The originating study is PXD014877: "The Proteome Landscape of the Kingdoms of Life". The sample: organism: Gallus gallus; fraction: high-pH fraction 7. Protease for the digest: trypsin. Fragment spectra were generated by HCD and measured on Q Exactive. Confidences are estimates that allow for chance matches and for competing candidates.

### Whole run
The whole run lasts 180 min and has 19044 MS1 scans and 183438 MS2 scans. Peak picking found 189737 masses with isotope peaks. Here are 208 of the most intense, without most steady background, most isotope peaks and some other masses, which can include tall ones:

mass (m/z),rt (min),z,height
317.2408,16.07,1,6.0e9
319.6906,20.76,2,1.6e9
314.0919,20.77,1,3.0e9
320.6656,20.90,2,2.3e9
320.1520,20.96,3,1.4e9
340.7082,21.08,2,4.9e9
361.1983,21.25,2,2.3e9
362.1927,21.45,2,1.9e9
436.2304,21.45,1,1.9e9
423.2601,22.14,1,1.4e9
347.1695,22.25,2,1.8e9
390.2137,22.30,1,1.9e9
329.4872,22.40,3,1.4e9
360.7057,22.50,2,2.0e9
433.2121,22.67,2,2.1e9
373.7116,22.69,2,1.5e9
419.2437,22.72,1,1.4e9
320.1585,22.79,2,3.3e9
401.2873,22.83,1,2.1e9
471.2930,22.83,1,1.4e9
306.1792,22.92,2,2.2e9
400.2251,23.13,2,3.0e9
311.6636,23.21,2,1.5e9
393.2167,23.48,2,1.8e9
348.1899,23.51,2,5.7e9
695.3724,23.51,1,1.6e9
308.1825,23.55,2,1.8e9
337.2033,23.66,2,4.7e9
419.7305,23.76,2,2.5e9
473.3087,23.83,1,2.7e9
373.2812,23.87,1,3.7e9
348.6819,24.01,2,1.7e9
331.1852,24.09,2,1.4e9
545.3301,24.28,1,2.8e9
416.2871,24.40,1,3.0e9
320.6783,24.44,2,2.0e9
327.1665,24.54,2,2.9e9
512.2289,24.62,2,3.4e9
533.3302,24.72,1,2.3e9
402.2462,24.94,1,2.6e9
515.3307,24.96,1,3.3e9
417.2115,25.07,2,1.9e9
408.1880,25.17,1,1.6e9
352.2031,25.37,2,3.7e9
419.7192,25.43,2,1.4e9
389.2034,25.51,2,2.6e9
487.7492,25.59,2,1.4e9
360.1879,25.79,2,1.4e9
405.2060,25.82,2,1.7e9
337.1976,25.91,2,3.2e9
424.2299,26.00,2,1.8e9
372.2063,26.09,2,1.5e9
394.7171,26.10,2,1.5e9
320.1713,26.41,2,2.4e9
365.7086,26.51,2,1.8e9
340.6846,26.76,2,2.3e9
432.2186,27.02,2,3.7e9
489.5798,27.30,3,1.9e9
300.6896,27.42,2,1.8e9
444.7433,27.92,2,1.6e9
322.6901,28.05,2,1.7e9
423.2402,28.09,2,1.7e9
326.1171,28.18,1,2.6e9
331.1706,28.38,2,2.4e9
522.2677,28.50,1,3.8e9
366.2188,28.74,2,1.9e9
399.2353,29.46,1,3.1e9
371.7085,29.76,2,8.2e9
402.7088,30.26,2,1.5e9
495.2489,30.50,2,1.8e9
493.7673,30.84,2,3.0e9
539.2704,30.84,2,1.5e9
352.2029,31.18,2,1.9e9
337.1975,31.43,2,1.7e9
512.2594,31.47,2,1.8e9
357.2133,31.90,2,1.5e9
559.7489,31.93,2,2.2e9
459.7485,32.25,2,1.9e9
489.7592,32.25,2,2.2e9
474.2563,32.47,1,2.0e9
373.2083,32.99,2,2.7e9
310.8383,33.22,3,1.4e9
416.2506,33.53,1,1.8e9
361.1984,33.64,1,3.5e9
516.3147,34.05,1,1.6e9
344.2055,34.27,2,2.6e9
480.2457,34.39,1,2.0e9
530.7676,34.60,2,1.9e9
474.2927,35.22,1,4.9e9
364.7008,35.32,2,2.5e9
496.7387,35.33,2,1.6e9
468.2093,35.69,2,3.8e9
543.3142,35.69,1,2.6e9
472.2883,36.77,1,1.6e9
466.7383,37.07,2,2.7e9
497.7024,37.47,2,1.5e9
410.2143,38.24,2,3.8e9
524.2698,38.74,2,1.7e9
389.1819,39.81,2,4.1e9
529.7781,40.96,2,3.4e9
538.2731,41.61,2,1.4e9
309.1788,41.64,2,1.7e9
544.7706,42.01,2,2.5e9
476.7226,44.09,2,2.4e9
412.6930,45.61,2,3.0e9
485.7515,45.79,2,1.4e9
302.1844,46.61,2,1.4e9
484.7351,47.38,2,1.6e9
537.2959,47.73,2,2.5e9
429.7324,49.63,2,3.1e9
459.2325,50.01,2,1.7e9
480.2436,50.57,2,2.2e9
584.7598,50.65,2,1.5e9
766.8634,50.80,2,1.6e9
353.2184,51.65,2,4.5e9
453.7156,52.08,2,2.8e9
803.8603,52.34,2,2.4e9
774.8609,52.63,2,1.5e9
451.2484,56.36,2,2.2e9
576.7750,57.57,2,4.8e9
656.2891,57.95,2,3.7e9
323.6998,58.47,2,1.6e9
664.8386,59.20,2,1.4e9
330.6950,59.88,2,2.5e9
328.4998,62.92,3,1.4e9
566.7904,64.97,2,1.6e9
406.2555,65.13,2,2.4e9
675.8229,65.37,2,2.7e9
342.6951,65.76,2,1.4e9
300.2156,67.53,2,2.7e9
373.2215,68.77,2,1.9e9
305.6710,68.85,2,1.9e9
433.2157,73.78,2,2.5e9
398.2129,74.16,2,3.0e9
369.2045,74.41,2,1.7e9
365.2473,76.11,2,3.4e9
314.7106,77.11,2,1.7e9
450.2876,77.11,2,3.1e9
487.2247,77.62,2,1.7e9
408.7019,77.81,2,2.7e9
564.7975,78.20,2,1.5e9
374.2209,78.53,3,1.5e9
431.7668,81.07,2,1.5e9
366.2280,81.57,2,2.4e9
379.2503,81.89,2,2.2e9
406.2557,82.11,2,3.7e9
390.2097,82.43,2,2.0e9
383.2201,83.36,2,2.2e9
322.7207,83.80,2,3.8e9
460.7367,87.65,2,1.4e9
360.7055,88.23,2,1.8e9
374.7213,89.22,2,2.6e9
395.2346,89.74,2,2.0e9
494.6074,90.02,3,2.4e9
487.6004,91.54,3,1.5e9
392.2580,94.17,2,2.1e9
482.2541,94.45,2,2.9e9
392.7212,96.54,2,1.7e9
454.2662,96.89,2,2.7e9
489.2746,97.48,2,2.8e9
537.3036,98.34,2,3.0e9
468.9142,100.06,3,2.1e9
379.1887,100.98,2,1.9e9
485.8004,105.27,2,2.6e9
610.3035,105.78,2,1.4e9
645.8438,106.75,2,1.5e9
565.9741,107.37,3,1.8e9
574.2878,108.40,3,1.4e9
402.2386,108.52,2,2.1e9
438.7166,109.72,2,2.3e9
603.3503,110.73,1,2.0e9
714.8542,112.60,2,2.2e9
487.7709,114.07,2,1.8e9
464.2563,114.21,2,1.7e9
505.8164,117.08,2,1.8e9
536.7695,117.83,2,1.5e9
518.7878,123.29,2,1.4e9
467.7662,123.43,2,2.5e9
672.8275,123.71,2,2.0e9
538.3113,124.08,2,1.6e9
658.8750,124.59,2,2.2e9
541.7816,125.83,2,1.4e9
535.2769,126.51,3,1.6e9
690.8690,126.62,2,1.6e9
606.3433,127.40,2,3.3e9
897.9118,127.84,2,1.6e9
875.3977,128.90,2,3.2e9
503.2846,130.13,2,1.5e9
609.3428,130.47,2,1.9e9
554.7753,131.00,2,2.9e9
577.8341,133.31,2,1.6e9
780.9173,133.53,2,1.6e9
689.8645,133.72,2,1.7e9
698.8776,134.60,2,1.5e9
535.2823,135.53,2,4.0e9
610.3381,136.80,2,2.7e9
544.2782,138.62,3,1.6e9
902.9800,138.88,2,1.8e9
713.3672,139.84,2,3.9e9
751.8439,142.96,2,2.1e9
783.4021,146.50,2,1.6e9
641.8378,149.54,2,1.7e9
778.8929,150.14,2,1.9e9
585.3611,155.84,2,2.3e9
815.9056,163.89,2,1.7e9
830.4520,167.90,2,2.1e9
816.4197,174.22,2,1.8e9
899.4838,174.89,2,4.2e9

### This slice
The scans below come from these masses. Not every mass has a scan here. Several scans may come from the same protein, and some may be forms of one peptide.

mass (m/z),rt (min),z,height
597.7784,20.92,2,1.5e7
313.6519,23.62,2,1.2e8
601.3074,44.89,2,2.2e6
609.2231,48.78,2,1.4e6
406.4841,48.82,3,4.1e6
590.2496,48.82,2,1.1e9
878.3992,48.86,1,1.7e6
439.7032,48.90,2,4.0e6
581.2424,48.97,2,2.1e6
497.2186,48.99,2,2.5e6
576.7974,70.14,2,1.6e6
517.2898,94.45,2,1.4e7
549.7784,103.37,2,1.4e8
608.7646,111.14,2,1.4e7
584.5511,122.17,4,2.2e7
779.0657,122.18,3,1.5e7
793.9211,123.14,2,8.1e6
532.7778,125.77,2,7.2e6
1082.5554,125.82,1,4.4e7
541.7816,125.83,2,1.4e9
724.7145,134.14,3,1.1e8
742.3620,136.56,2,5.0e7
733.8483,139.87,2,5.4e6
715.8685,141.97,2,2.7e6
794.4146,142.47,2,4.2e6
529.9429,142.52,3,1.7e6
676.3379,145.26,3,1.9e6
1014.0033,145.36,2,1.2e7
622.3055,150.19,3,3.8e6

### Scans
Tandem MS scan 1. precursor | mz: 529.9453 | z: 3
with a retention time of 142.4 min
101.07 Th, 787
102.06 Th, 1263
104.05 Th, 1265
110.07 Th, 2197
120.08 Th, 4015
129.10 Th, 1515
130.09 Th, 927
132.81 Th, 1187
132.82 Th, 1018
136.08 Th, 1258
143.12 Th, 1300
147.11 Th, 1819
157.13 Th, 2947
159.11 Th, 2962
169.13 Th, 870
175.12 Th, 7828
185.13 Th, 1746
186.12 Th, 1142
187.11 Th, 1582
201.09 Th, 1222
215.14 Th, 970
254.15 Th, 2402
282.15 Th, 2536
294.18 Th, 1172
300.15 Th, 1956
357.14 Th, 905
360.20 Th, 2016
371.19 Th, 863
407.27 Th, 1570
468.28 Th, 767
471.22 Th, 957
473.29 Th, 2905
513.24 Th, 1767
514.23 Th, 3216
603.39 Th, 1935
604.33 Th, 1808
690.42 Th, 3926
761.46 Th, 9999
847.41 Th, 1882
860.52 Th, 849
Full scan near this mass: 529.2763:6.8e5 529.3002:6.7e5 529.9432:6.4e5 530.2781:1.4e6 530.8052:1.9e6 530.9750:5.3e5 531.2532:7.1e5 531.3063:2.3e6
Peptide matches:
  LAAVDATVN(+0.98)QMLANR [moderate, 65%]
  LAAVDATVNQ(+0.98)MLANR [very weak, 20%]
Protein: Protein disulfide-isomerase A6 (PDIA6, A0A8V0XGH4)
Peak labels (top candidate): 175.12 -> y1; 157.13 -> a2; 473.29 -> y4; 360.20 -> y3; 847.41 -> y7; 604.33 -> y5; 185.13 -> b2; 104.05 -> M immonium; 101.07 -> Q immonium

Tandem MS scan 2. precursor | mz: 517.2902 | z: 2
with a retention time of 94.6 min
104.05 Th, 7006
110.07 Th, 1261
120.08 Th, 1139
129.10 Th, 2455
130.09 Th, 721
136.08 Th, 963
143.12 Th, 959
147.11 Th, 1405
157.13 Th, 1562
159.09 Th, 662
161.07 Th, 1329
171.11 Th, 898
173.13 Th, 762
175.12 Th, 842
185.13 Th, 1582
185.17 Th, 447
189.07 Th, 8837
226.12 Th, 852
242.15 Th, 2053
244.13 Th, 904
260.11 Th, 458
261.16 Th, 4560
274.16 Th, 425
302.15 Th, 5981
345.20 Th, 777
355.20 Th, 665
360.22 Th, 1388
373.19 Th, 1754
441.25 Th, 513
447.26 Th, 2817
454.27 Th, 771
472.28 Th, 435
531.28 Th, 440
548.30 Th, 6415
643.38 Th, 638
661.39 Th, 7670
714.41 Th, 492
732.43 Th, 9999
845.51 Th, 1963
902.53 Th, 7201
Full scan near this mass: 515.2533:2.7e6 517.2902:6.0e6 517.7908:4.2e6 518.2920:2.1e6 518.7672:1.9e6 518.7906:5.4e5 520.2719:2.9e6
Peptide matches:
  MGLALTSVNK [moderate, 80%]
  MGLALSSLNK [very weak, 15%]
Protein: Small glutamine-rich tetratricopeptide repeat-containing protein beta (SGTB, A0A8V0YF56), if the peptide is right
Peak labels (top candidate): 732.43 -> y7; 189.07 -> b2; 661.39 -> y6; 902.53 -> y9; 104.05 -> M immonium; 548.30 -> y5; 302.15 -> b3; 261.16 -> y2; 447.26 -> y4; 129.10 -> y1-H2O; 242.15 -> internal-GLA; 845.51 -> y8; 373.19 -> b4; 185.13 -> internal-LA; 157.13 -> internal-LA-CO; 147.11 -> y1; 360.22 -> y3; 161.07 -> a2; 143.12 -> internal-GL-CO; 244.13 -> y2-NH3; 171.11 -> internal-GL; 345.20 -> a4; 130.09 -> y1-NH3; 643.38 -> y6-H2O; 714.41 -> y7-H2O; 274.16 -> a3

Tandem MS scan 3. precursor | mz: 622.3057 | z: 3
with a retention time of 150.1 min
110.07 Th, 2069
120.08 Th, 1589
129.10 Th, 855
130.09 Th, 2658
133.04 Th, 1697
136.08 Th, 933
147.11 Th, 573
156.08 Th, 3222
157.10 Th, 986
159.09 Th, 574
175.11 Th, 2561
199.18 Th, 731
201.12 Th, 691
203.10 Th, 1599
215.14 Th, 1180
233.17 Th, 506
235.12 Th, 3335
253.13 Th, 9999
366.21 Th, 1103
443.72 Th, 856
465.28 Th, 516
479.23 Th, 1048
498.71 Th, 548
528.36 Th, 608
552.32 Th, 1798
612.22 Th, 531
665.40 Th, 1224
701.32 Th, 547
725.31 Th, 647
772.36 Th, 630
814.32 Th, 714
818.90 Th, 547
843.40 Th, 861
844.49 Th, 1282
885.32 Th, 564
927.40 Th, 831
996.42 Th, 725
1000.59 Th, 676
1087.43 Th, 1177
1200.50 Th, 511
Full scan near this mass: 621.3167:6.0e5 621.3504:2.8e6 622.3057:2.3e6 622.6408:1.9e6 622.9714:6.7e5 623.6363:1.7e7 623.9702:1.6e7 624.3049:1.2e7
Peptide matches:
  TTC(+57.02)DAHQLC(+57.02)IISVLPH [very strong, 99%]
Protein: Protein disulfide-isomerase A6 (PDIA6, A0A8V0XGH4)
Peak labels: 253.13 -> y2; 235.12 -> y2-H2O; 156.08 -> y1; 175.11 -> a2; 110.07 -> H immonium; 552.32 -> y5; 133.04 -> C(cam) immonium; 203.10 -> b2; 665.40 -> y6; 1087.43 -> b9; 366.21 -> y3; 927.40 -> b8; 814.32 -> b7; 201.12 -> internal-IS; 465.28 -> y4

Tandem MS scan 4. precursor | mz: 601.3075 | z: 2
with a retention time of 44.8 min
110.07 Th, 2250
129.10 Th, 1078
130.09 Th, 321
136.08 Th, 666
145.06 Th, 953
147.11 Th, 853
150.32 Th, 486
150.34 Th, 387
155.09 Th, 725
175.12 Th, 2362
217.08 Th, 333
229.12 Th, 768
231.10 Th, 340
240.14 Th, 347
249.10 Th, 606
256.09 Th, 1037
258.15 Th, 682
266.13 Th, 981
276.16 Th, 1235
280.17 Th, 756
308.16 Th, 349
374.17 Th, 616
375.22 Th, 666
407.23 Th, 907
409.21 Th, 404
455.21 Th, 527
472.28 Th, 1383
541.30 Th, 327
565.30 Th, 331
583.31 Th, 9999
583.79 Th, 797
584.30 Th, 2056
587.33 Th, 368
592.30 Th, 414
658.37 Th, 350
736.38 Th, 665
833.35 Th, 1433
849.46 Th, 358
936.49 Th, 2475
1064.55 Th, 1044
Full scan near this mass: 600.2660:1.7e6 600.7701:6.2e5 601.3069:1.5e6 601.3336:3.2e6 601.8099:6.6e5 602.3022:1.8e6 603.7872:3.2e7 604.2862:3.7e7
Peptide matches:
  HQSLGGQYGVR [very strong, 99%]
Protein: Protein disulfide-isomerase A6 (PDIA6, A0A8V0XGH4)
Peak labels: 936.49 -> y9; 175.12 -> y1; 110.07 -> H immonium; 1064.55 -> y10; 266.13 -> b2; 258.15 -> internal-SLG; 136.08 -> Y immonium; 736.38 -> y7; 249.10 -> b2-NH3; 592.30 -> precursor-H2O²⁺; 849.46 -> y8; 240.14 -> internal-SLG-H2O

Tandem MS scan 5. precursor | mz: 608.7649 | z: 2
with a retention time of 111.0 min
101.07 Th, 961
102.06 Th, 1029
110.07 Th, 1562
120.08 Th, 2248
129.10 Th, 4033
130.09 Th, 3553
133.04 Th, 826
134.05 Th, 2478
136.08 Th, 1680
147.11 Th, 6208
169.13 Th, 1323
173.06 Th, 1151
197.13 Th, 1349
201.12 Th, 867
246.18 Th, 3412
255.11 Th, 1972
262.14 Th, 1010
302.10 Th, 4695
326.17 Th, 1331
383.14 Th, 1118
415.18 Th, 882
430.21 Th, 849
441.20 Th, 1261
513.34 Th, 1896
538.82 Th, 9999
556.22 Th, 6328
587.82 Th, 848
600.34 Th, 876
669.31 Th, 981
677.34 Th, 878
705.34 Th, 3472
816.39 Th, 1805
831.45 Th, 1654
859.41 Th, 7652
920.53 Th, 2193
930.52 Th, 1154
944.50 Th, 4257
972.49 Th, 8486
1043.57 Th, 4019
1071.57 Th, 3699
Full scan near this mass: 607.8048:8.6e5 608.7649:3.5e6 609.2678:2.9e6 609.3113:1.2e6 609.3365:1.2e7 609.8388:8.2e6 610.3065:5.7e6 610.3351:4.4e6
Peptide matches:
  DGELPVEDDID [moderate, 65%]
Protein: Protein disulfide-isomerase A6 (PDIA6, A0A8V0XGH4), if the peptide is right
Peak labels: 302.10 -> b3; 134.05 -> y1; 173.06 -> b2; 102.06 -> E immonium; 415.18 -> b4

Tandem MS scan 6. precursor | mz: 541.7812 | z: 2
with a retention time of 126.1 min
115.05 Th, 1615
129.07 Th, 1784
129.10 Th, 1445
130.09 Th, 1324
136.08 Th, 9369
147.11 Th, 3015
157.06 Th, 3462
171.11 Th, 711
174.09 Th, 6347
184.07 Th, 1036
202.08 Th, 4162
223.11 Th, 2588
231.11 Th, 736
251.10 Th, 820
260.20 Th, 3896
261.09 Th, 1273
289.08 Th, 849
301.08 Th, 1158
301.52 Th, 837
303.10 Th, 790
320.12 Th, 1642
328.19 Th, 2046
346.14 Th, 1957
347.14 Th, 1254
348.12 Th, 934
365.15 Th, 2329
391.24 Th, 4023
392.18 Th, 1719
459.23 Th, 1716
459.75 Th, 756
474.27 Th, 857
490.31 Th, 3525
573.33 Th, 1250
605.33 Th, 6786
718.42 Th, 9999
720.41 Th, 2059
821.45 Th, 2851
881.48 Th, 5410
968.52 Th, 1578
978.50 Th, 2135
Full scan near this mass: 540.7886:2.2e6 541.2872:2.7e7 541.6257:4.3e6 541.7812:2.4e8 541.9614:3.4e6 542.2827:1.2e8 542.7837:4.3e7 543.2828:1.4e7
Peptide matches:
  NSYLDVMLK [very strong, 99%]
Protein: Protein disulfide-isomerase A6 (PDIA6, A0A8V0XGH4)
Peak labels: 718.42 -> y6; 136.08 -> Y immonium; 605.33 -> y5; 174.09 -> a2; 881.48 -> y7; 202.08 -> b2; 391.24 -> y3; 260.20 -> y2; 490.31 -> y4; 147.11 -> y1; 223.11 -> internal-SY-CO; 365.15 -> b3; 328.19 -> internal-LDV; 346.14 -> internal-DVM; 392.18 -> internal-YLD; 459.23 -> internal-LDVM; 968.52 -> y8; 129.10 -> y1-H2O; 130.09 -> y1-NH3; 347.14 -> b3-H2O; 184.07 -> b2-H2O; 348.12 -> b3-NH3; 251.10 -> internal-SY; 231.11 -> internal-VM
Likely also present: YPTFVDALR, 2+, precursor 541.29. Ions: 474.27 -> y4; 573.33 -> y5; 720.41 -> y6; 821.45 -> y7

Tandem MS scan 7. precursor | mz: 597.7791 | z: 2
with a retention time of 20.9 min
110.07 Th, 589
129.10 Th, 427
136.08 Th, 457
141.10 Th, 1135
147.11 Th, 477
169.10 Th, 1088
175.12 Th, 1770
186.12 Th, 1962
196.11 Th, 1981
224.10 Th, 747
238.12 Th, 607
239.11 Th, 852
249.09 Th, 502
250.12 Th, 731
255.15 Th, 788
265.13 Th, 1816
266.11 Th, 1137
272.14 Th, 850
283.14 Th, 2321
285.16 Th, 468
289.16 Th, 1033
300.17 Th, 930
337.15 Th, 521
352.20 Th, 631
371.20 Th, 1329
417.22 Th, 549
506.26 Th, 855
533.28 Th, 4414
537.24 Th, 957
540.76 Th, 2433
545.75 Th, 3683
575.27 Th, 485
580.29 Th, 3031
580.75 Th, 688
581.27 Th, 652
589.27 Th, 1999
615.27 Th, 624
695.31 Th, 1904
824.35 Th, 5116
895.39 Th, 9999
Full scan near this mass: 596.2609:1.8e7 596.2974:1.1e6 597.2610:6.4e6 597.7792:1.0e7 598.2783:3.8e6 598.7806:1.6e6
Peptide matches:
  NK(+57.02)AEDYQGGR [moderate, 70%]
Protein: Protein disulfide-isomerase A6 (PDIA6, A0A8V0XGH4), if the peptide is right
Peak labels: 895.39 -> y8; 824.35 -> y7; 580.29 -> y5; 540.76 -> y9²⁺; 283.14 -> b2-NH3; 589.27 -> precursor-NH3²⁺; 695.31 -> y6; 175.12 -> y1; 371.20 -> b3; 289.16 -> y3; 300.17 -> b2; 272.14 -> y3-NH3; 615.27 -> b5; 417.22 -> y4; 136.08 -> Y immonium

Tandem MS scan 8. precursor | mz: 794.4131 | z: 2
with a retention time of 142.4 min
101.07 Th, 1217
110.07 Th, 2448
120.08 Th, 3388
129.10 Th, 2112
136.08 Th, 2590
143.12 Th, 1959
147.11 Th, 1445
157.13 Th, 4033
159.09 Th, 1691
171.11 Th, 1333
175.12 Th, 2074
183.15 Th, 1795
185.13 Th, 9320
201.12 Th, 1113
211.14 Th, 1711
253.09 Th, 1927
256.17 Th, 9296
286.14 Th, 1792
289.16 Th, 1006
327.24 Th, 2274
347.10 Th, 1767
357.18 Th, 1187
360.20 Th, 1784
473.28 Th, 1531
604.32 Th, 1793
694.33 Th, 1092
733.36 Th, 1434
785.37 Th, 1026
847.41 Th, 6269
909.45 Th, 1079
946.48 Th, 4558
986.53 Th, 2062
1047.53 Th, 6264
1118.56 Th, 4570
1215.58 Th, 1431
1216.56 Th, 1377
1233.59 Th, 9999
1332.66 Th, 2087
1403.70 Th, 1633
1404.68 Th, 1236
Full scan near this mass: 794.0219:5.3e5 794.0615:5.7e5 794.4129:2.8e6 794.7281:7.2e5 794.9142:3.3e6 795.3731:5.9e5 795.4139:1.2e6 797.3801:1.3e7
Peptide matches:
  LAAVDATVNQ(+0.98)MLANR [strong, 90%]
  LAAVDATVN(+0.98)QMLANR [very weak, 10%]
Protein: Protein disulfide-isomerase A6 (PDIA6, A0A8V0XGH4)
Peak labels (top candidate): 1233.59 -> y11; 185.13 -> b2; 256.17 -> b3; 847.41 -> y7; 1047.53 -> y9; 1118.56 -> y10; 946.48 -> y8; 157.13 -> a2; 1332.66 -> y12; 175.12 -> y1; 143.12 -> internal-AV-CO; 604.32 -> y5; 286.14 -> internal-AVD; 360.20 -> y3; 1403.70 -> y13; 473.28 -> y4; 1215.58 -> y11-H2O; 1216.56 -> y11-NH3; 171.11 -> internal-AV; 357.18 -> internal-AAVD; 201.12 -> internal-TV; 289.16 -> y2

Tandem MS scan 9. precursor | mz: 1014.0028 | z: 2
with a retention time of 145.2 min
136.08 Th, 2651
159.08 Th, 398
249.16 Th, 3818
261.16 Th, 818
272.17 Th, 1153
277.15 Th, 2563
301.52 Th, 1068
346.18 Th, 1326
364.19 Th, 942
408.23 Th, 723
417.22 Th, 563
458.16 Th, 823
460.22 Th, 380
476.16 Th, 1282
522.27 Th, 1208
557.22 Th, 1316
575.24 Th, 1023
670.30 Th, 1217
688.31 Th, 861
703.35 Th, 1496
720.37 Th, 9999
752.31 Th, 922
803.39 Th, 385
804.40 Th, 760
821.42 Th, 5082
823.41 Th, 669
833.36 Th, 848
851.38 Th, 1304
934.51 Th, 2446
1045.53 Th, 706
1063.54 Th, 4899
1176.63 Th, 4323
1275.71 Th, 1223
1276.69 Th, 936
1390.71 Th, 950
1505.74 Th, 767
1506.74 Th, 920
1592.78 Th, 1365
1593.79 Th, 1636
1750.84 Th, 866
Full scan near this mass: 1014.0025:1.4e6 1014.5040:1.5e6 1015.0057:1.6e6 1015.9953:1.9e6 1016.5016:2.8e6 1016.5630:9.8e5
Peptide matches:
  LYSASDDVIELTPTNFNK [very strong, 99%]
Protein: Protein disulfide-isomerase A6 (PDIA6, A0A8V0XGH4)
Peak labels: 720.37 -> y6; 821.42 -> y7; 1063.54 -> y9; 1176.63 -> y10; 249.16 -> a2; 136.08 -> Y immonium; 277.15 -> b2; 934.51 -> y8; 1593.79 -> y14 isotope; 703.35 -> y6-NH3; 1592.78 -> y14; 346.18 -> b3-H2O; 851.38 -> b8; 1275.71 -> y11; 522.27 -> y4; 1390.71 -> y12; 364.19 -> b3; 752.31 -> b7; 1506.74 -> b14 isotope; 1750.84 -> y16; 833.36 -> b8-H2O; 261.16 -> y2; 1505.74 -> b14; 804.40 -> y7-NH3; 408.23 -> y3; 1045.53 -> y9-H2O; 823.41 -> y15-H2O²⁺; 417.22 -> b4-H2O; 159.08 -> internal-SA; 460.22 -> internal-PTNF

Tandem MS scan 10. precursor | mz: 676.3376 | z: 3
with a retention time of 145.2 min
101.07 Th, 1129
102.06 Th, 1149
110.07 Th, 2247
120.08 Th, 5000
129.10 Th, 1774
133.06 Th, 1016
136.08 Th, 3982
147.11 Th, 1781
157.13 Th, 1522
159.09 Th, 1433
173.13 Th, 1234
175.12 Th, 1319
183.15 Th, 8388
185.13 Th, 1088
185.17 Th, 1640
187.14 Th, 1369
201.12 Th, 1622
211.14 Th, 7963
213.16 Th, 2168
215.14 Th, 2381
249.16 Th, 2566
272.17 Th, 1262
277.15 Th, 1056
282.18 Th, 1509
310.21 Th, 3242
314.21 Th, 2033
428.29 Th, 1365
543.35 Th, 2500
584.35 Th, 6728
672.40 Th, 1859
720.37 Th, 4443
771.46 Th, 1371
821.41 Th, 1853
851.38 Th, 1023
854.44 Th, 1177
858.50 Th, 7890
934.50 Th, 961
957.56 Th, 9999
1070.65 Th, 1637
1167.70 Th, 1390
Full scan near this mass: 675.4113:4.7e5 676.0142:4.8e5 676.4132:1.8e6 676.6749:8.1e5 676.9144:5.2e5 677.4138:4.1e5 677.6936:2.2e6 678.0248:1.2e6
The same neutral mass as scan 9, at another charge and at about the same time. Recurring here: scan 9's b2, b8, y6, y7 and y8.
Peptide matches:
  LYSASDDVIELTPTNFNK [strong, 90%]
Protein: Protein disulfide-isomerase A6 (PDIA6, A0A8V0XGH4)
Peak labels: 120.08 -> F immonium; 720.37 -> y6; 136.08 -> Y immonium; 249.16 -> a2; 821.41 -> y7; 147.11 -> y1; 129.10 -> y1-H2O; 102.06 -> E immonium; 277.15 -> b2; 851.38 -> b8; 934.50 -> y8

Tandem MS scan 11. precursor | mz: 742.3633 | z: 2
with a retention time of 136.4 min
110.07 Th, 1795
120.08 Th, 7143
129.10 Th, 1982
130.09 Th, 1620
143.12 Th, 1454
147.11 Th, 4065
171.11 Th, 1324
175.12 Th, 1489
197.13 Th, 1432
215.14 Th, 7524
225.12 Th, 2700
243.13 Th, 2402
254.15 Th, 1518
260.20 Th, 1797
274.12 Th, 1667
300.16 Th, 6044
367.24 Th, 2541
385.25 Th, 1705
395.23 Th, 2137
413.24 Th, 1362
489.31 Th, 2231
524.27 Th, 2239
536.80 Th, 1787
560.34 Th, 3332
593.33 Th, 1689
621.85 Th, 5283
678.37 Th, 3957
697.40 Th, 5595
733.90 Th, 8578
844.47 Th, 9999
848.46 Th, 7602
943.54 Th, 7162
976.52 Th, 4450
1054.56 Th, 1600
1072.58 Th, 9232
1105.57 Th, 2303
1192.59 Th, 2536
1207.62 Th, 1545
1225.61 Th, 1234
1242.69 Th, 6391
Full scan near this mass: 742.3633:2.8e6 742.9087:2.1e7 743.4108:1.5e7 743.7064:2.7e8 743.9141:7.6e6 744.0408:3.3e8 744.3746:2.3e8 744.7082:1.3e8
Peptide matches:
  GSFSEQGINEFLR [strong, 90%]
Protein: Protein disulfide-isomerase A6 (PDIA6, A0A8V0XGH4)
Peak labels: 848.46 -> y7; 120.08 -> F immonium; 976.52 -> y8; 1192.59 -> y10; 1105.57 -> y9; 274.12 -> b3-H2O; 175.12 -> y1

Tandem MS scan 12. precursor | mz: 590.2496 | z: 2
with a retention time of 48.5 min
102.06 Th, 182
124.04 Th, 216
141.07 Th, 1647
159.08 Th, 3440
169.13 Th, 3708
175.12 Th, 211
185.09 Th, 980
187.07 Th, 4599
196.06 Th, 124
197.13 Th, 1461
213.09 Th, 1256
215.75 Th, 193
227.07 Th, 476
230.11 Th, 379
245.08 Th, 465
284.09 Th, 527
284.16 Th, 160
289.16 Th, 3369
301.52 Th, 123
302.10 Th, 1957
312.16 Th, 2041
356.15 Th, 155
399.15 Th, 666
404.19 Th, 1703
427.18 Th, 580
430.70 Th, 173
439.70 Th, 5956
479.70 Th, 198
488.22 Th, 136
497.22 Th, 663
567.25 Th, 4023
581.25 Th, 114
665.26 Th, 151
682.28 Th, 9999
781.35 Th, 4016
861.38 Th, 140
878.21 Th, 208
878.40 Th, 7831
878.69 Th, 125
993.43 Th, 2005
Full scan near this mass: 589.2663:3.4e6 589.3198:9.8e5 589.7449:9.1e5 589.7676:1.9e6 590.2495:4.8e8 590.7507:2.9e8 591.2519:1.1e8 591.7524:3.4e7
Peptide matches:
  GEDPVDYDGGR [very strong, 99%]
Protein: Protein disulfide-isomerase A6 (PDIA6, A0A8V0XGH4)
Peak labels: 682.28 -> y6; 878.40 -> y8; 439.70 -> y8²⁺; 187.07 -> b2; 567.25 -> y5; 781.35 -> y7; 169.13 -> internal-PV-CO; 159.08 -> a2; 289.16 -> y3; 312.16 -> internal-DPV; 993.43 -> y9; 302.10 -> b3; 404.19 -> y4; 197.13 -> internal-PV; 213.09 -> internal-DP; 185.09 -> internal-DP-CO; 399.15 -> b4; 497.22 -> y9²⁺; 427.18 -> internal-DPVD; 284.09 -> b3-H2O; 227.07 -> internal-ED-H2O; 245.08 -> internal-ED; 175.12 -> y1; 102.06 -> E immonium; 430.70 -> y8-H2O²⁺; 488.22 -> y9-H2O²⁺; 581.25 -> precursor-H2O²⁺

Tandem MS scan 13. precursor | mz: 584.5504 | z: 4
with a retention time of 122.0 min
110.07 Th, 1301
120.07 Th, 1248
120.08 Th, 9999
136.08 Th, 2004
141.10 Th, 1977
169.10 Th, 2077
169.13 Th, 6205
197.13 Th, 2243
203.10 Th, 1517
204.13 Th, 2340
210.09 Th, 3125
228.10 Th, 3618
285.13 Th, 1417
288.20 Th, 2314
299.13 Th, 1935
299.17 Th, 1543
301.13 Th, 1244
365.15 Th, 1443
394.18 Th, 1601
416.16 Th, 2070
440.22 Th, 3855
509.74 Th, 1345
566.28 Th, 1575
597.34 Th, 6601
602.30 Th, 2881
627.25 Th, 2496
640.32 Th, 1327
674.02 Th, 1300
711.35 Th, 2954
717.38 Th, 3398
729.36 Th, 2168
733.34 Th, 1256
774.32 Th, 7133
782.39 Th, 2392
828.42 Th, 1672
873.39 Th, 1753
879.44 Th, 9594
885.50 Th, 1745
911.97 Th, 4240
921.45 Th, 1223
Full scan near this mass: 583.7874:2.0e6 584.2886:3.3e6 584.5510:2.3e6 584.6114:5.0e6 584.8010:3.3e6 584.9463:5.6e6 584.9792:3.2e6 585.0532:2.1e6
Peptide matches:
  GSTAPVGGGAFPK(+57.02)IHAVEPWDGK [very weak, 20%]
  GSTAPVGGGAFPKIH(+57.02)AVEPWDGK [very weak, 10%]
Protein: Protein disulfide-isomerase A6 (PDIA6, A0A8V0XGH4), if the peptide is right
Peak labels (top candidate): 120.08 -> F immonium; 911.97 -> y17²⁺; 228.10 -> b3-H2O; 717.38 -> y12²⁺; 602.30 -> y5; 204.13 -> y2; 299.13 -> b4-H2O; 110.07 -> H immonium

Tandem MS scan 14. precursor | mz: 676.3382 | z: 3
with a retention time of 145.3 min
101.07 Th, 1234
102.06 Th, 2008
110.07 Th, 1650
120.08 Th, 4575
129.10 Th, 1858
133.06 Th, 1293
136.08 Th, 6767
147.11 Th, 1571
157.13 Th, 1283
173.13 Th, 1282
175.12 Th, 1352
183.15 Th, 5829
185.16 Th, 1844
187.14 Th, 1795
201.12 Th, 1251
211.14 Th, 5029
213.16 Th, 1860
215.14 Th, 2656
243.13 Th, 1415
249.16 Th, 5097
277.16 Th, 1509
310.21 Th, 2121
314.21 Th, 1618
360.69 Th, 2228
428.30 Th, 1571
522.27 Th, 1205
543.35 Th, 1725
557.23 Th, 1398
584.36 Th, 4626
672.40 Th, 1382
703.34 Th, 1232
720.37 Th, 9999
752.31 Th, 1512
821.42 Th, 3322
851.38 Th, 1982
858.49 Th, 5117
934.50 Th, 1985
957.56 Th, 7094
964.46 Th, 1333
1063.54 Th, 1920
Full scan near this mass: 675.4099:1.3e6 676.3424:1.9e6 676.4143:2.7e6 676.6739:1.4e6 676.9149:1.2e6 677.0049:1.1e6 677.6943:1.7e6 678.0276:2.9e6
Same neutral mass as scan 9, in a different charge state and at about the same time. Shared peaks include scan 9's b2, b7, b8, y4, y6, y7, y8 and y9.
Peptide matches:
  LYSASDDVIELTPTNFNK [very strong, 99%]
Protein: Protein disulfide-isomerase A6 (PDIA6, A0A8V0XGH4)
Peak labels: 720.37 -> y6; 136.08 -> Y immonium; 249.16 -> a2; 120.08 -> F immonium; 821.42 -> y7; 215.14 -> internal-LT; 360.69 -> y6²⁺; 102.06 -> E immonium; 934.50 -> y8; 851.38 -> b8; 1063.54 -> y9; 213.16 -> internal-VI; 129.10 -> y1-H2O; 185.16 -> internal-VI-CO; 187.14 -> internal-LT-CO; 147.11 -> y1; 752.31 -> b7; 277.16 -> b2; 243.13 -> internal-IE; 964.46 -> b9; 703.34 -> y6-NH3; 522.27 -> y4

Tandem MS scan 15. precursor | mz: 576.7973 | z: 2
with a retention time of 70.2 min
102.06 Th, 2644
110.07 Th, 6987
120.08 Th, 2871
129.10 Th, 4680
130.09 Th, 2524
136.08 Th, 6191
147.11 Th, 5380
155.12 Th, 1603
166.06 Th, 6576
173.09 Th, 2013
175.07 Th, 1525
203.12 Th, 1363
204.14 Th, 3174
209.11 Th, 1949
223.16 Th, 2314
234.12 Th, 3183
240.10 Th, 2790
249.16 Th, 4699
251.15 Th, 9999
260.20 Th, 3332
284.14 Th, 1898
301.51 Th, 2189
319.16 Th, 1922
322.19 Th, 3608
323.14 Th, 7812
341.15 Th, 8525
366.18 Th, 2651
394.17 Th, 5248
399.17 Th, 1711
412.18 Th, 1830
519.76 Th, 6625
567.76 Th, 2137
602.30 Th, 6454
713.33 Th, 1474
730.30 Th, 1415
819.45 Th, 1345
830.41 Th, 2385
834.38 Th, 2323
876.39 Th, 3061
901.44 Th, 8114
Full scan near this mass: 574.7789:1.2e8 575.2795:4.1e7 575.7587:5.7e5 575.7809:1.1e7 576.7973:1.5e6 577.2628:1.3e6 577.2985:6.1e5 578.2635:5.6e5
Peptide matches:
  IHAVEPWDGK selected as M+1 [very strong, 99%]
Protein: Protein disulfide-isomerase A6 (PDIA6, A0A8V0XGH4)
Peak labels: 251.15 -> b2; 901.44 -> y8; 110.07 -> H immonium; 519.76 -> y9²⁺; 602.30 -> y5; 147.11 -> y1; 129.10 -> y1-H2O; 322.19 -> b3; 204.14 -> y2; 102.06 -> E immonium; 130.09 -> y1-NH3; 830.41 -> y7; 223.16 -> a2; 209.11 -> internal-HA; 319.16 -> y3; 284.14 -> internal-PW; 399.17 -> internal-PWD; 713.33 -> y6-H2O

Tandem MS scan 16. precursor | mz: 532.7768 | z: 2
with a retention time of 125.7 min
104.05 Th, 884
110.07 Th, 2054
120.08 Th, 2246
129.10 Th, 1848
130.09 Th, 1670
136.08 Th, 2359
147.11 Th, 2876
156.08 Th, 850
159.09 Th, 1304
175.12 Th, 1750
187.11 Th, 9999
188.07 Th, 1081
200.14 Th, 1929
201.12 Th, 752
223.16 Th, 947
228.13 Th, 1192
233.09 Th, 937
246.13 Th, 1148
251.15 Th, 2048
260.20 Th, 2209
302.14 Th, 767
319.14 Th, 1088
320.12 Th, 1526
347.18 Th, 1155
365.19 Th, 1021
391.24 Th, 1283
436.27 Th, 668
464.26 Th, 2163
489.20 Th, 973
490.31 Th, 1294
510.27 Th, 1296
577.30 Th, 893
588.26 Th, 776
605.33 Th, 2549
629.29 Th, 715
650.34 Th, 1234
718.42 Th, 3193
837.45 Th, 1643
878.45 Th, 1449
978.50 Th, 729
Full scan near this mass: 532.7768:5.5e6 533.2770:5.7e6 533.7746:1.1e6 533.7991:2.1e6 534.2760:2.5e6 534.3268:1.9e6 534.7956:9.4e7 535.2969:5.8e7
Relative to scan 6, the neutral mass is about 18.01 Da lighter. Recurring here: that scan's y1, y2, y3, y4, y5 and y6.
Peptide matches:
  NS(-18.01)YLDVMLK [strong, 85%]
Protein: Protein disulfide-isomerase A6 (PDIA6, A0A8V0XGH4)
Peak labels: 718.42 -> y6; 147.11 -> y1; 605.33 -> y5; 136.08 -> Y immonium; 260.20 -> y2; 129.10 -> y1-H2O; 130.09 -> y1-NH3; 490.31 -> y4; 391.24 -> y3; 319.14 -> a3; 104.05 -> M immonium; 156.08 -> a2

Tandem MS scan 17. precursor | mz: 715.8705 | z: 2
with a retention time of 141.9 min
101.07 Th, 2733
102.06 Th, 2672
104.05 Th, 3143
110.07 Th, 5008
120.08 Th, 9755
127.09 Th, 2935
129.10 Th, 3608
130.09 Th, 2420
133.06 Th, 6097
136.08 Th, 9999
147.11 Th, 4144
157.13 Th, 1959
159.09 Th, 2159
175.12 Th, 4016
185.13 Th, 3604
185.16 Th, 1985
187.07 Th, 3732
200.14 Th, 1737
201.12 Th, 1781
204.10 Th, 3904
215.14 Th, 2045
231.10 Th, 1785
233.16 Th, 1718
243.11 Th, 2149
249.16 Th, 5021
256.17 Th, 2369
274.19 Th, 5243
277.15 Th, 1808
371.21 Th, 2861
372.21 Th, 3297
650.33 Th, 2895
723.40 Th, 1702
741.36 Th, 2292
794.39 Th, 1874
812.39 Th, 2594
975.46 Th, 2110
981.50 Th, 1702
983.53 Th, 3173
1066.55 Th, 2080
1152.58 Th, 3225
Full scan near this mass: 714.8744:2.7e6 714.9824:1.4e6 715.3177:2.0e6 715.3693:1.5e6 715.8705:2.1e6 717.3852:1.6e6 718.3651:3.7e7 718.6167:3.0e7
Peptide matches:
  LAAVDATVNQMLAN [strong, 85%]
Protein: Protein disulfide-isomerase A6 (PDIA6, A0A8V0XGH4)
Peak labels: 133.06 -> y1; 204.10 -> y2; 187.07 -> y2-NH3; 185.13 -> b2; 983.53 -> b10; 104.05 -> M immonium; 101.07 -> Q immonium; 256.17 -> b3; 157.13 -> a2; 723.40 -> b8-H2O

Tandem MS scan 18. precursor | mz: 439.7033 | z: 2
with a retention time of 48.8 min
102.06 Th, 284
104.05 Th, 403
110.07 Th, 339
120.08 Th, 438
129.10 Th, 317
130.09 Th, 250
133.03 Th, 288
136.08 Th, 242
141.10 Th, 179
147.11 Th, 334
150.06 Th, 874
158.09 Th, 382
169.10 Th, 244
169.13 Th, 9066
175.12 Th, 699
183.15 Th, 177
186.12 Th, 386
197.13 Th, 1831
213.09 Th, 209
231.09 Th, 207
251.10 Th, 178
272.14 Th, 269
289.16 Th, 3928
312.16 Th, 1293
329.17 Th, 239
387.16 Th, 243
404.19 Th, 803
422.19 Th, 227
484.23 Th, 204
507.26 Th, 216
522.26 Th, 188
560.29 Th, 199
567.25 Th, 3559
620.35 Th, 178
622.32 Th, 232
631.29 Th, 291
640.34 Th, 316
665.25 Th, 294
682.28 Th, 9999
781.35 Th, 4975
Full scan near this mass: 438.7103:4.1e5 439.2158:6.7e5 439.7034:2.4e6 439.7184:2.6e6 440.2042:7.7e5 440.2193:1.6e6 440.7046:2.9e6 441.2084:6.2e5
Against scan 12, this peptide measures about 301.09 Da lighter. Recurring here: that scan's y1, y3, y4, y5, y6 and y7.
Peptide matches:
  PVDYDGGR [very strong, 99%]
Protein: Protein disulfide-isomerase A6 (PDIA6, A0A8V0XGH4)
Peak labels: 682.28 -> y6; 169.13 -> a2; 781.35 -> y7; 289.16 -> y3; 567.25 -> y5; 197.13 -> b2; 312.16 -> b3; 404.19 -> y4; 175.12 -> y1; 158.09 -> y1-NH3; 665.25 -> y6-NH3; 272.14 -> y3-NH3; 387.16 -> y4-NH3; 136.08 -> Y immonium

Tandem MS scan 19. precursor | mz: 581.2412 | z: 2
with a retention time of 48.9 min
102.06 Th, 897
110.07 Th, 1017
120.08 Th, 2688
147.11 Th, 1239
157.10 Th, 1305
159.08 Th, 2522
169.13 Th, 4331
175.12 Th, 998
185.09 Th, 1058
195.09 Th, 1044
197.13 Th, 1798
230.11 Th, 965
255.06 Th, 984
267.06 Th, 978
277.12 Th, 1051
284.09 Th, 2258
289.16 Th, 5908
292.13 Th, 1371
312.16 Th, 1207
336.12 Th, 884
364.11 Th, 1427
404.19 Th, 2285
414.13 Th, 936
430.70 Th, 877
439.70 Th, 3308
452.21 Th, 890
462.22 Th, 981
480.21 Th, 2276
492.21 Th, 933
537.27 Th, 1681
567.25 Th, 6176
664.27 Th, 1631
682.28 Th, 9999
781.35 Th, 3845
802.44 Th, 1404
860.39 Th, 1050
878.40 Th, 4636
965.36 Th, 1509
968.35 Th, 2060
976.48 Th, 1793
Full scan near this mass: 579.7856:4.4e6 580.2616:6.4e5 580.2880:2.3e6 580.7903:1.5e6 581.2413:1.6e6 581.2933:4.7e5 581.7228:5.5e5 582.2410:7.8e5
Relative to scan 12, the neutral mass is about 18.02 Da lighter. Recurring here: that scan's y1, y3, y4, y5, y6, y7, y8 and y8²⁺. Shifted by that mass: that scan's b3 to 284.09.
Peptide matches:
  GED(-18.01)PVDYDGGR [moderate, 65%]
  GE(-18.01)DPVDYDGGR [very weak, 20%]
Protein: Protein disulfide-isomerase A6 (PDIA6, A0A8V0XGH4)
Peak labels (top candidate): 682.28 -> y6; 567.25 -> y5; 289.16 -> y3; 878.40 -> y8; 169.13 -> internal-PV-CO; 781.35 -> y7; 439.70 -> y8²⁺; 159.08 -> a2; 404.19 -> y4; 480.21 -> b5; 284.09 -> b3; 197.13 -> internal-PV; 664.27 -> y6-H2O; 312.16 -> internal-PVD; 860.39 -> y8-H2O; 175.12 -> y1; 102.06 -> E immonium; 452.21 -> a5; 336.12 -> internal-YDG; 430.70 -> y8-H2O²⁺

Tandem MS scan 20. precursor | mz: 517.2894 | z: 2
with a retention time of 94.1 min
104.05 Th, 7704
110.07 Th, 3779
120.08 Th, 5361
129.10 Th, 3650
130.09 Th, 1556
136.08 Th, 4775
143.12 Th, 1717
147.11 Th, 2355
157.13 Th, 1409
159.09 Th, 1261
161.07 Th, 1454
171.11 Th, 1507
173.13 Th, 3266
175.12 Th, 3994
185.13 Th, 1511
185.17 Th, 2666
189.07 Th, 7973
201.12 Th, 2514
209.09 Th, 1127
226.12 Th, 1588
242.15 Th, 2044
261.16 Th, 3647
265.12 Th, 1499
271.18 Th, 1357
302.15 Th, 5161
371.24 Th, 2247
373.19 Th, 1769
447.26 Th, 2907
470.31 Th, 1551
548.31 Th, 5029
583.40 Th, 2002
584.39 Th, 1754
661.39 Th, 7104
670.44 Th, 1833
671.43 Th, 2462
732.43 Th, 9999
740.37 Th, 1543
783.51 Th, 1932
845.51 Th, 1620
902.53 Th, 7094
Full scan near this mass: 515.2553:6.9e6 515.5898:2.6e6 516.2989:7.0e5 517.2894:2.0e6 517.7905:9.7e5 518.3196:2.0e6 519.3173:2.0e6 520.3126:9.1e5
Peptide matches:
  MGLALSSLNK [moderate, 75%]
  MGLALTSVNK [very weak, 15%]
Peak labels (top candidate): 732.43 -> y7; 189.07 -> b2; 104.05 -> M immonium; 661.39 -> y6; 902.53 -> y9; 302.15 -> b3; 548.31 -> y5; 129.10 -> y1-H2O; 261.16 -> y2; 173.13 -> internal-LS-CO; 201.12 -> internal-LS; 147.11 -> y1; 242.15 -> internal-GLA; 373.19 -> b4; 143.12 -> internal-GL-CO; 845.51 -> y8; 130.09 -> y1-NH3; 185.13 -> internal-LA; 171.11 -> internal-GL; 161.07 -> a2; 157.13 -> internal-LA-CO

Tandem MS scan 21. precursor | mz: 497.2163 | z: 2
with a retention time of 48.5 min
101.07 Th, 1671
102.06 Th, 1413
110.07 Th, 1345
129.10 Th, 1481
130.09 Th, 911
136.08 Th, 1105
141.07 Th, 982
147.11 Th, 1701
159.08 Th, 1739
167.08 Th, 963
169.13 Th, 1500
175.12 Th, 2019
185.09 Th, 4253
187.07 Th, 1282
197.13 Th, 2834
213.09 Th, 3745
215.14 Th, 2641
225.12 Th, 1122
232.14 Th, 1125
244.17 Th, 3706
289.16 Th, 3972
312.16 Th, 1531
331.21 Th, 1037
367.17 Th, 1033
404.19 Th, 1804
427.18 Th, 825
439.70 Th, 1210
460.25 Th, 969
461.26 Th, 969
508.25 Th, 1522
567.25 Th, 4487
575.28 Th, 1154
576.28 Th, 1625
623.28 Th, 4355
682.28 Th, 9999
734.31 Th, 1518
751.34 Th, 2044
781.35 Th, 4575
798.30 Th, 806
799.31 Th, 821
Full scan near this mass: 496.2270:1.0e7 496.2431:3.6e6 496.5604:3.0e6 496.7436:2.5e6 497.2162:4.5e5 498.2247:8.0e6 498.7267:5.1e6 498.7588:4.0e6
Against scan 18, the neutral mass is about 115.03 Da heavier. Shared peaks include that scan's y1, y3, y4, y5, y6 and y7. Moved by the same mass: that scan's b2 to 312.16 (b3 here), b3 to 427.18 (b4 here).
Peptide matches:
  DPVDYDGGR [very strong, 99%]
Protein: Protein disulfide-isomerase A6 (PDIA6, A0A8V0XGH4)
Peak labels: 682.28 -> y6; 781.35 -> y7; 567.25 -> y5; 185.09 -> a2; 289.16 -> y3; 213.09 -> b2; 197.13 -> internal-PV; 175.12 -> y1; 404.19 -> y4; 312.16 -> b3; 169.13 -> internal-PV-CO; 439.70 -> y8²⁺; 232.14 -> y2; 136.08 -> Y immonium; 427.18 -> b4

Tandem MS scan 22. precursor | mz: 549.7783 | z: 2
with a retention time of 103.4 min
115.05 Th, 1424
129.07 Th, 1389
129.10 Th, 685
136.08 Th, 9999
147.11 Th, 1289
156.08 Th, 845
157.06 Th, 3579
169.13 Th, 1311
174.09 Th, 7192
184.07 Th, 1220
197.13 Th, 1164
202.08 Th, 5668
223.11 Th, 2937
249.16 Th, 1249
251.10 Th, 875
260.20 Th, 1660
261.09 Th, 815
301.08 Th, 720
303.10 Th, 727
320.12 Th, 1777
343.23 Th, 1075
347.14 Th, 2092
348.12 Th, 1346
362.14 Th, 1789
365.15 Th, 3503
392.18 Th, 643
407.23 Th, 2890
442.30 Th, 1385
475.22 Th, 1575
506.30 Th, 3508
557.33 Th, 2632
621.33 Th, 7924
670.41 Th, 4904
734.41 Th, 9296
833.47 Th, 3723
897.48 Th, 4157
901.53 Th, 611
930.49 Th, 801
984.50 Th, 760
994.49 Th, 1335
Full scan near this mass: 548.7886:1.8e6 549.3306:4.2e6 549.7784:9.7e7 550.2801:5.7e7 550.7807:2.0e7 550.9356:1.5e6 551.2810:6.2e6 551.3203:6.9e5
Relative to scan 6, the neutral mass is about 15.99 Da heavier. Shared peaks include scan 6's b2, b3, y1 and y2. Shifted by that mass: scan 6's y3 to 407.23, y4 to 506.30, y5 to 621.33, y6 to 734.41, y7 to 897.48.
Peptide matches:
  NSYLDVM(+15.99)LK [very strong, 99%]
Protein: Protein disulfide-isomerase A6 (PDIA6, A0A8V0XGH4)
Peak labels: 136.08 -> Y immonium; 734.41 -> y6; 621.33 -> y5; 174.09 -> a2; 202.08 -> b2; 670.41 -> y6-CH4SO; 897.48 -> y7; 833.47 -> y7-CH4SO; 506.30 -> y4; 365.15 -> b3; 223.11 -> internal-SY-CO; 407.23 -> y3; 557.33 -> y5-CH4SO; 347.14 -> b3-H2O; 362.14 -> internal-DVM(+15.99); 260.20 -> y2; 475.22 -> internal-LDVM(+15.99); 442.30 -> y4-CH4SO; 348.12 -> b3-NH3; 147.11 -> y1; 184.07 -> b2-H2O; 343.23 -> y3-CH4SO; 251.10 -> internal-SY; 984.50 -> y8; 129.10 -> y1-H2O; 392.18 -> internal-YLD

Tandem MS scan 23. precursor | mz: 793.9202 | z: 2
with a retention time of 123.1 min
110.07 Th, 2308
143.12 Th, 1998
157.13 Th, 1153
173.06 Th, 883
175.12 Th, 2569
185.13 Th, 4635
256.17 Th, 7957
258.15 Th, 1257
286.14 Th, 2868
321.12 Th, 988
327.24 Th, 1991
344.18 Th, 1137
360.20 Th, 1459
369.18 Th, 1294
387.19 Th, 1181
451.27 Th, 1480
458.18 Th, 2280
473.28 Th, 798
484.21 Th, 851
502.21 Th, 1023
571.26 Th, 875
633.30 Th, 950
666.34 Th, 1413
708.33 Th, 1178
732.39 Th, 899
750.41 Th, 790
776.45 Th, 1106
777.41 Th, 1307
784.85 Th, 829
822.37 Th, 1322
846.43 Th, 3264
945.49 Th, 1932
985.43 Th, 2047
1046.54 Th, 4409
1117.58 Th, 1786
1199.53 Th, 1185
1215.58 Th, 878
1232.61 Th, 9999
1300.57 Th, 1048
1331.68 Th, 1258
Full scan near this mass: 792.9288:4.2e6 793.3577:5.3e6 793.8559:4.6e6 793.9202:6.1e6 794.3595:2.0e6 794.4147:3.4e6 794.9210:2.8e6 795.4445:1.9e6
Relative to scan 8, the neutral mass is about 0.99 Da lighter. The peaks in common include that scan's b2, b3, y1, y3 and y4. Shifted by that mass: scan 8's y7 to 846.43, y8 to 945.49, y9 to 1046.54, y10 to 1117.58, y11 to 1232.61.
Peptide matches:
  LAAVDATVNQMLANR [very strong, 99%]
Protein: Protein disulfide-isomerase A6 (PDIA6, A0A8V0XGH4)
Peak labels: 1232.61 -> y11; 256.17 -> b3; 185.13 -> b2; 1046.54 -> y9; 846.43 -> y7; 286.14 -> internal-AVD; 175.12 -> y1; 945.49 -> y8; 1117.58 -> y10; 360.20 -> y3; 666.34 -> y12²⁺; 1331.68 -> y12; 387.19 -> internal-VDAT; 157.13 -> a2; 732.39 -> y6; 1215.58 -> y11-NH3; 473.28 -> y4

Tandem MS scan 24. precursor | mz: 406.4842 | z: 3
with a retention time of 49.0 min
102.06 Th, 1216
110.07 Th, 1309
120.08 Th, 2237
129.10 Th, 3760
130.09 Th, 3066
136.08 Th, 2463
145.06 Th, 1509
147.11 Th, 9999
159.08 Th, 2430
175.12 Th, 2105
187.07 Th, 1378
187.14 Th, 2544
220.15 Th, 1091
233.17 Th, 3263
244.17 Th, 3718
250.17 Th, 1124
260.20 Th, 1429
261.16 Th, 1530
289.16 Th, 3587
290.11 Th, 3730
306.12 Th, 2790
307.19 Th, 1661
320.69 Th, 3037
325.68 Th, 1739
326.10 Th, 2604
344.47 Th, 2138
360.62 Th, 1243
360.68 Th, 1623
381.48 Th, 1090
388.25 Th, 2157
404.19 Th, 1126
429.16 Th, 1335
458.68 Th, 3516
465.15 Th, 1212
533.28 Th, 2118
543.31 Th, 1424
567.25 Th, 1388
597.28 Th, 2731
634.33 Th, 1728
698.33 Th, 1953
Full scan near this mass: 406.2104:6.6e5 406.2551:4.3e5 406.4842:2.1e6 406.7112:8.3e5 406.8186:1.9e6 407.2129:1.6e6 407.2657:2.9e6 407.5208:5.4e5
Relative to scan 12, the neutral mass is about 37.95 Da heavier. Shared peaks include scan 12's b2, y1, y3, y4 and y5. Moved by the same mass, divided by the ion's charge: scan 12's y8²⁺ to 458.68.
Peptide matches:
  GEDPVDYDGGR + a calcium ion in place of two protons (+37.947 Da) (site open) [strong, 90%]
Protein: Protein disulfide-isomerase A6 (PDIA6, A0A8V0XGH4)
Peak labels: 289.16 -> y3; 458.68 -> y8²⁺; 306.12 -> y8³⁺; 136.08 -> Y immonium; 159.08 -> a2; 344.47 -> y9³⁺; 175.12 -> y1; 567.25 -> y5; 187.07 -> b2; 360.62 -> y6²⁺; 102.06 -> E immonium; 404.19 -> y4

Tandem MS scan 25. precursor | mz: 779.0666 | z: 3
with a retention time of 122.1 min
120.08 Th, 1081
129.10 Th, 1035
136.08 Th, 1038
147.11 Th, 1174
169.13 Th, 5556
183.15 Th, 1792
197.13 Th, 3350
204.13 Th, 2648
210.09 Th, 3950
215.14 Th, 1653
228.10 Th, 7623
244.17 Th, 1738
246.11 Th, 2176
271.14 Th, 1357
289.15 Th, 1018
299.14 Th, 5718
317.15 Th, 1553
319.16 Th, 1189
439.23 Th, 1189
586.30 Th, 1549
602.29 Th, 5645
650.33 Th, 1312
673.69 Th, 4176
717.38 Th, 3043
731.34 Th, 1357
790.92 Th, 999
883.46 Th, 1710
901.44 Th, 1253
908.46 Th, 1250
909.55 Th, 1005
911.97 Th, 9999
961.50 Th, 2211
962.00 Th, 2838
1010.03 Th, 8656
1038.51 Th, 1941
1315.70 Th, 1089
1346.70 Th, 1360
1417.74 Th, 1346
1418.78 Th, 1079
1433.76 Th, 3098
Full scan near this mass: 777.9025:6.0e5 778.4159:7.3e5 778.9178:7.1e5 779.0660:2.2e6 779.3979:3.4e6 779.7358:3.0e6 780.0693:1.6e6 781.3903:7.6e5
Peptide matches:
  GSTAPVGGGAFPK(+57.02)IHAVEPWDGK [moderate, 70%]
Protein: Protein disulfide-isomerase A6 (PDIA6, A0A8V0XGH4), if the peptide is right
Peak labels: 911.97 -> y17²⁺; 1010.03 -> y19²⁺; 228.10 -> b3-H2O; 299.14 -> b4-H2O; 602.29 -> y5; 169.13 -> internal-PV-CO; 197.13 -> internal-PV; 1433.76 -> y12; 717.38 -> y12²⁺; 962.00 -> y18²⁺ isotope; 204.13 -> y2; 961.50 -> y18²⁺; 246.11 -> b3; 1038.51 -> y9; 883.46 -> y16²⁺; 317.15 -> b4; 271.14 -> internal-VGGG; 731.34 -> y6; 901.44 -> y8; 319.16 -> y3; 439.23 -> internal-PVGGGA; 147.11 -> y1; 120.08 -> F immonium; 129.10 -> y1-H2O; 289.15 -> a4; 790.92 -> y13²⁺

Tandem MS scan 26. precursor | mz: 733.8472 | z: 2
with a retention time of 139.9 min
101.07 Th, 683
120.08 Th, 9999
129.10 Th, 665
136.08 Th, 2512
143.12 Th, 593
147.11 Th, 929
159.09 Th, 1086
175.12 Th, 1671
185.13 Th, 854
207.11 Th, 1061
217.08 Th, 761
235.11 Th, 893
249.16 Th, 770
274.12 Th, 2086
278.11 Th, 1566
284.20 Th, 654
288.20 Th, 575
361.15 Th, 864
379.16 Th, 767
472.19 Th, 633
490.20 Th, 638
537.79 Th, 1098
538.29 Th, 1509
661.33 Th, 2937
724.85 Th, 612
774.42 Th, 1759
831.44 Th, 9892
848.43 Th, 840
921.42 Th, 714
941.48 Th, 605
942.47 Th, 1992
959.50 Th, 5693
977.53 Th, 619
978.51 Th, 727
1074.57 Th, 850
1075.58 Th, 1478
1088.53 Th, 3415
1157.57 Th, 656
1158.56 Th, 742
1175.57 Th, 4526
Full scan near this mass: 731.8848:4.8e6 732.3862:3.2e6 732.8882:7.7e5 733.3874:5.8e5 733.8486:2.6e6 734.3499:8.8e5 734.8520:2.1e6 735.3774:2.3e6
Relative to scan 11, the neutral mass is about 17.03 Da lighter. Shared peaks include scan 11's y1. Moved by the same mass: scan 11's y7 to 831.44, y8 to 959.50, y9 to 1088.53, y10 to 1175.57.
Peptide matches:
  GSFSEQGIN(-17.03)EFLR [moderate, 70%]
Protein: Protein disulfide-isomerase A6 (PDIA6, A0A8V0XGH4), if the peptide is right
Peak labels: 120.08 -> F immonium; 831.44 -> y7; 959.50 -> y8; 1175.57 -> y10; 1088.53 -> y9; 661.33 -> y5; 274.12 -> b3-H2O; 942.47 -> y8-NH3; 774.42 -> y6; 175.12 -> y1; 207.11 -> internal-SF-CO; 235.11 -> internal-SF; 361.15 -> b4-H2O; 379.16 -> b4; 101.07 -> Q immonium; 1157.57 -> y10-H2O; 490.20 -> b5-H2O; 724.85 -> precursor-H2O²⁺; 941.48 -> y8-H2O; 288.20 -> y2

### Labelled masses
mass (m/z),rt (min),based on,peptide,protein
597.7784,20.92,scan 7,NK(+57.02)AEDYQGGR (uncertain),"PDIA6, if the peptide is right"
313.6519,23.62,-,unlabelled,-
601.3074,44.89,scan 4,HQSLGGQYGVR,PDIA6
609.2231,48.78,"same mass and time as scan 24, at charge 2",GEDPVDYDGGR with a calcium ion in place of two protons (+37.947 Da); the site is not settled,PDIA6
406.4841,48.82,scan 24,"GEDPVDYDGGR plus a calcium ion in place of two protons (+37.947 Da), site not determined",PDIA6
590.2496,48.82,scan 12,GEDPVDYDGGR,PDIA6
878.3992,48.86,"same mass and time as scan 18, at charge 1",PVDYDGGR,PDIA6
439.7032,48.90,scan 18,PVDYDGGR,PDIA6
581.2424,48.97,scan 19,GED(-18.01)PVDYDGGR (site uncertain),PDIA6
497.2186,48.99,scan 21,DPVDYDGGR,PDIA6
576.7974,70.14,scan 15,IHAVEPWDGK selected as M+1,PDIA6
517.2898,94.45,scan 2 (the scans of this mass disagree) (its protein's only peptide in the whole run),MGLALTSVNK (uncertain),"SGTB, if the peptide is right (rests on one peptide)"
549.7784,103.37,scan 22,NSYLDVM(+15.99)LK,PDIA6
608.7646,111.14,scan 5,DGELPVEDDID (uncertain),"PDIA6, if the peptide is right"
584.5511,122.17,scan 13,GSTAPVGGGAFPK(+57.02)IHAVEPWDGK (only a guess),"PDIA6, if the peptide is right"
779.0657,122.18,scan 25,GSTAPVGGGAFPK(+57.02)IHAVEPWDGK (uncertain),"PDIA6, if the peptide is right"
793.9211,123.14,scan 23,LAAVDATVNQMLANR,PDIA6
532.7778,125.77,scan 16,NS(-18.01)YLDVMLK,PDIA6
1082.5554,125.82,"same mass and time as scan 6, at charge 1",NSYLDVMLK,PDIA6
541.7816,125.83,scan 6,NSYLDVMLK,PDIA6
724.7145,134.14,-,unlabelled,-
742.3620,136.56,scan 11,GSFSEQGINEFLR,PDIA6
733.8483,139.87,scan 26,GSFSEQGIN(-17.03)EFLR (uncertain),"PDIA6, if the peptide is right"
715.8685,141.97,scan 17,LAAVDATVNQMLAN,PDIA6
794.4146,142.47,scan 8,LAAVDATVNQ(+0.98)MLANR (site uncertain),PDIA6
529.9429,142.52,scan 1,LAAVDATVN(+0.98)QMLANR (site uncertain),PDIA6
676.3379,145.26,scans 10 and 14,LYSASDDVIELTPTNFNK,PDIA6
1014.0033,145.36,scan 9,LYSASDDVIELTPTNFNK,PDIA6
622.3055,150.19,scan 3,TTC(+57.02)DAHQLC(+57.02)IISVLPH,PDIA6

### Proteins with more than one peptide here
- Scans 1, 3, 4, 6, 8, 9, 10, 11, 12, 14, 15, 16, 17, 18, 19, 21, 22, 23 and 24: 11 peptides of Protein disulfide-isomerase A6 (PDIA6, A0A8V0XGH4). These scans cover residues 25-42, 91-101, 223-237, 252-262, 295-310, 320-328, 380-392 and 412-421 of its 447 residues. Scans 5, 7, 13, 25 and 26 may belong here too.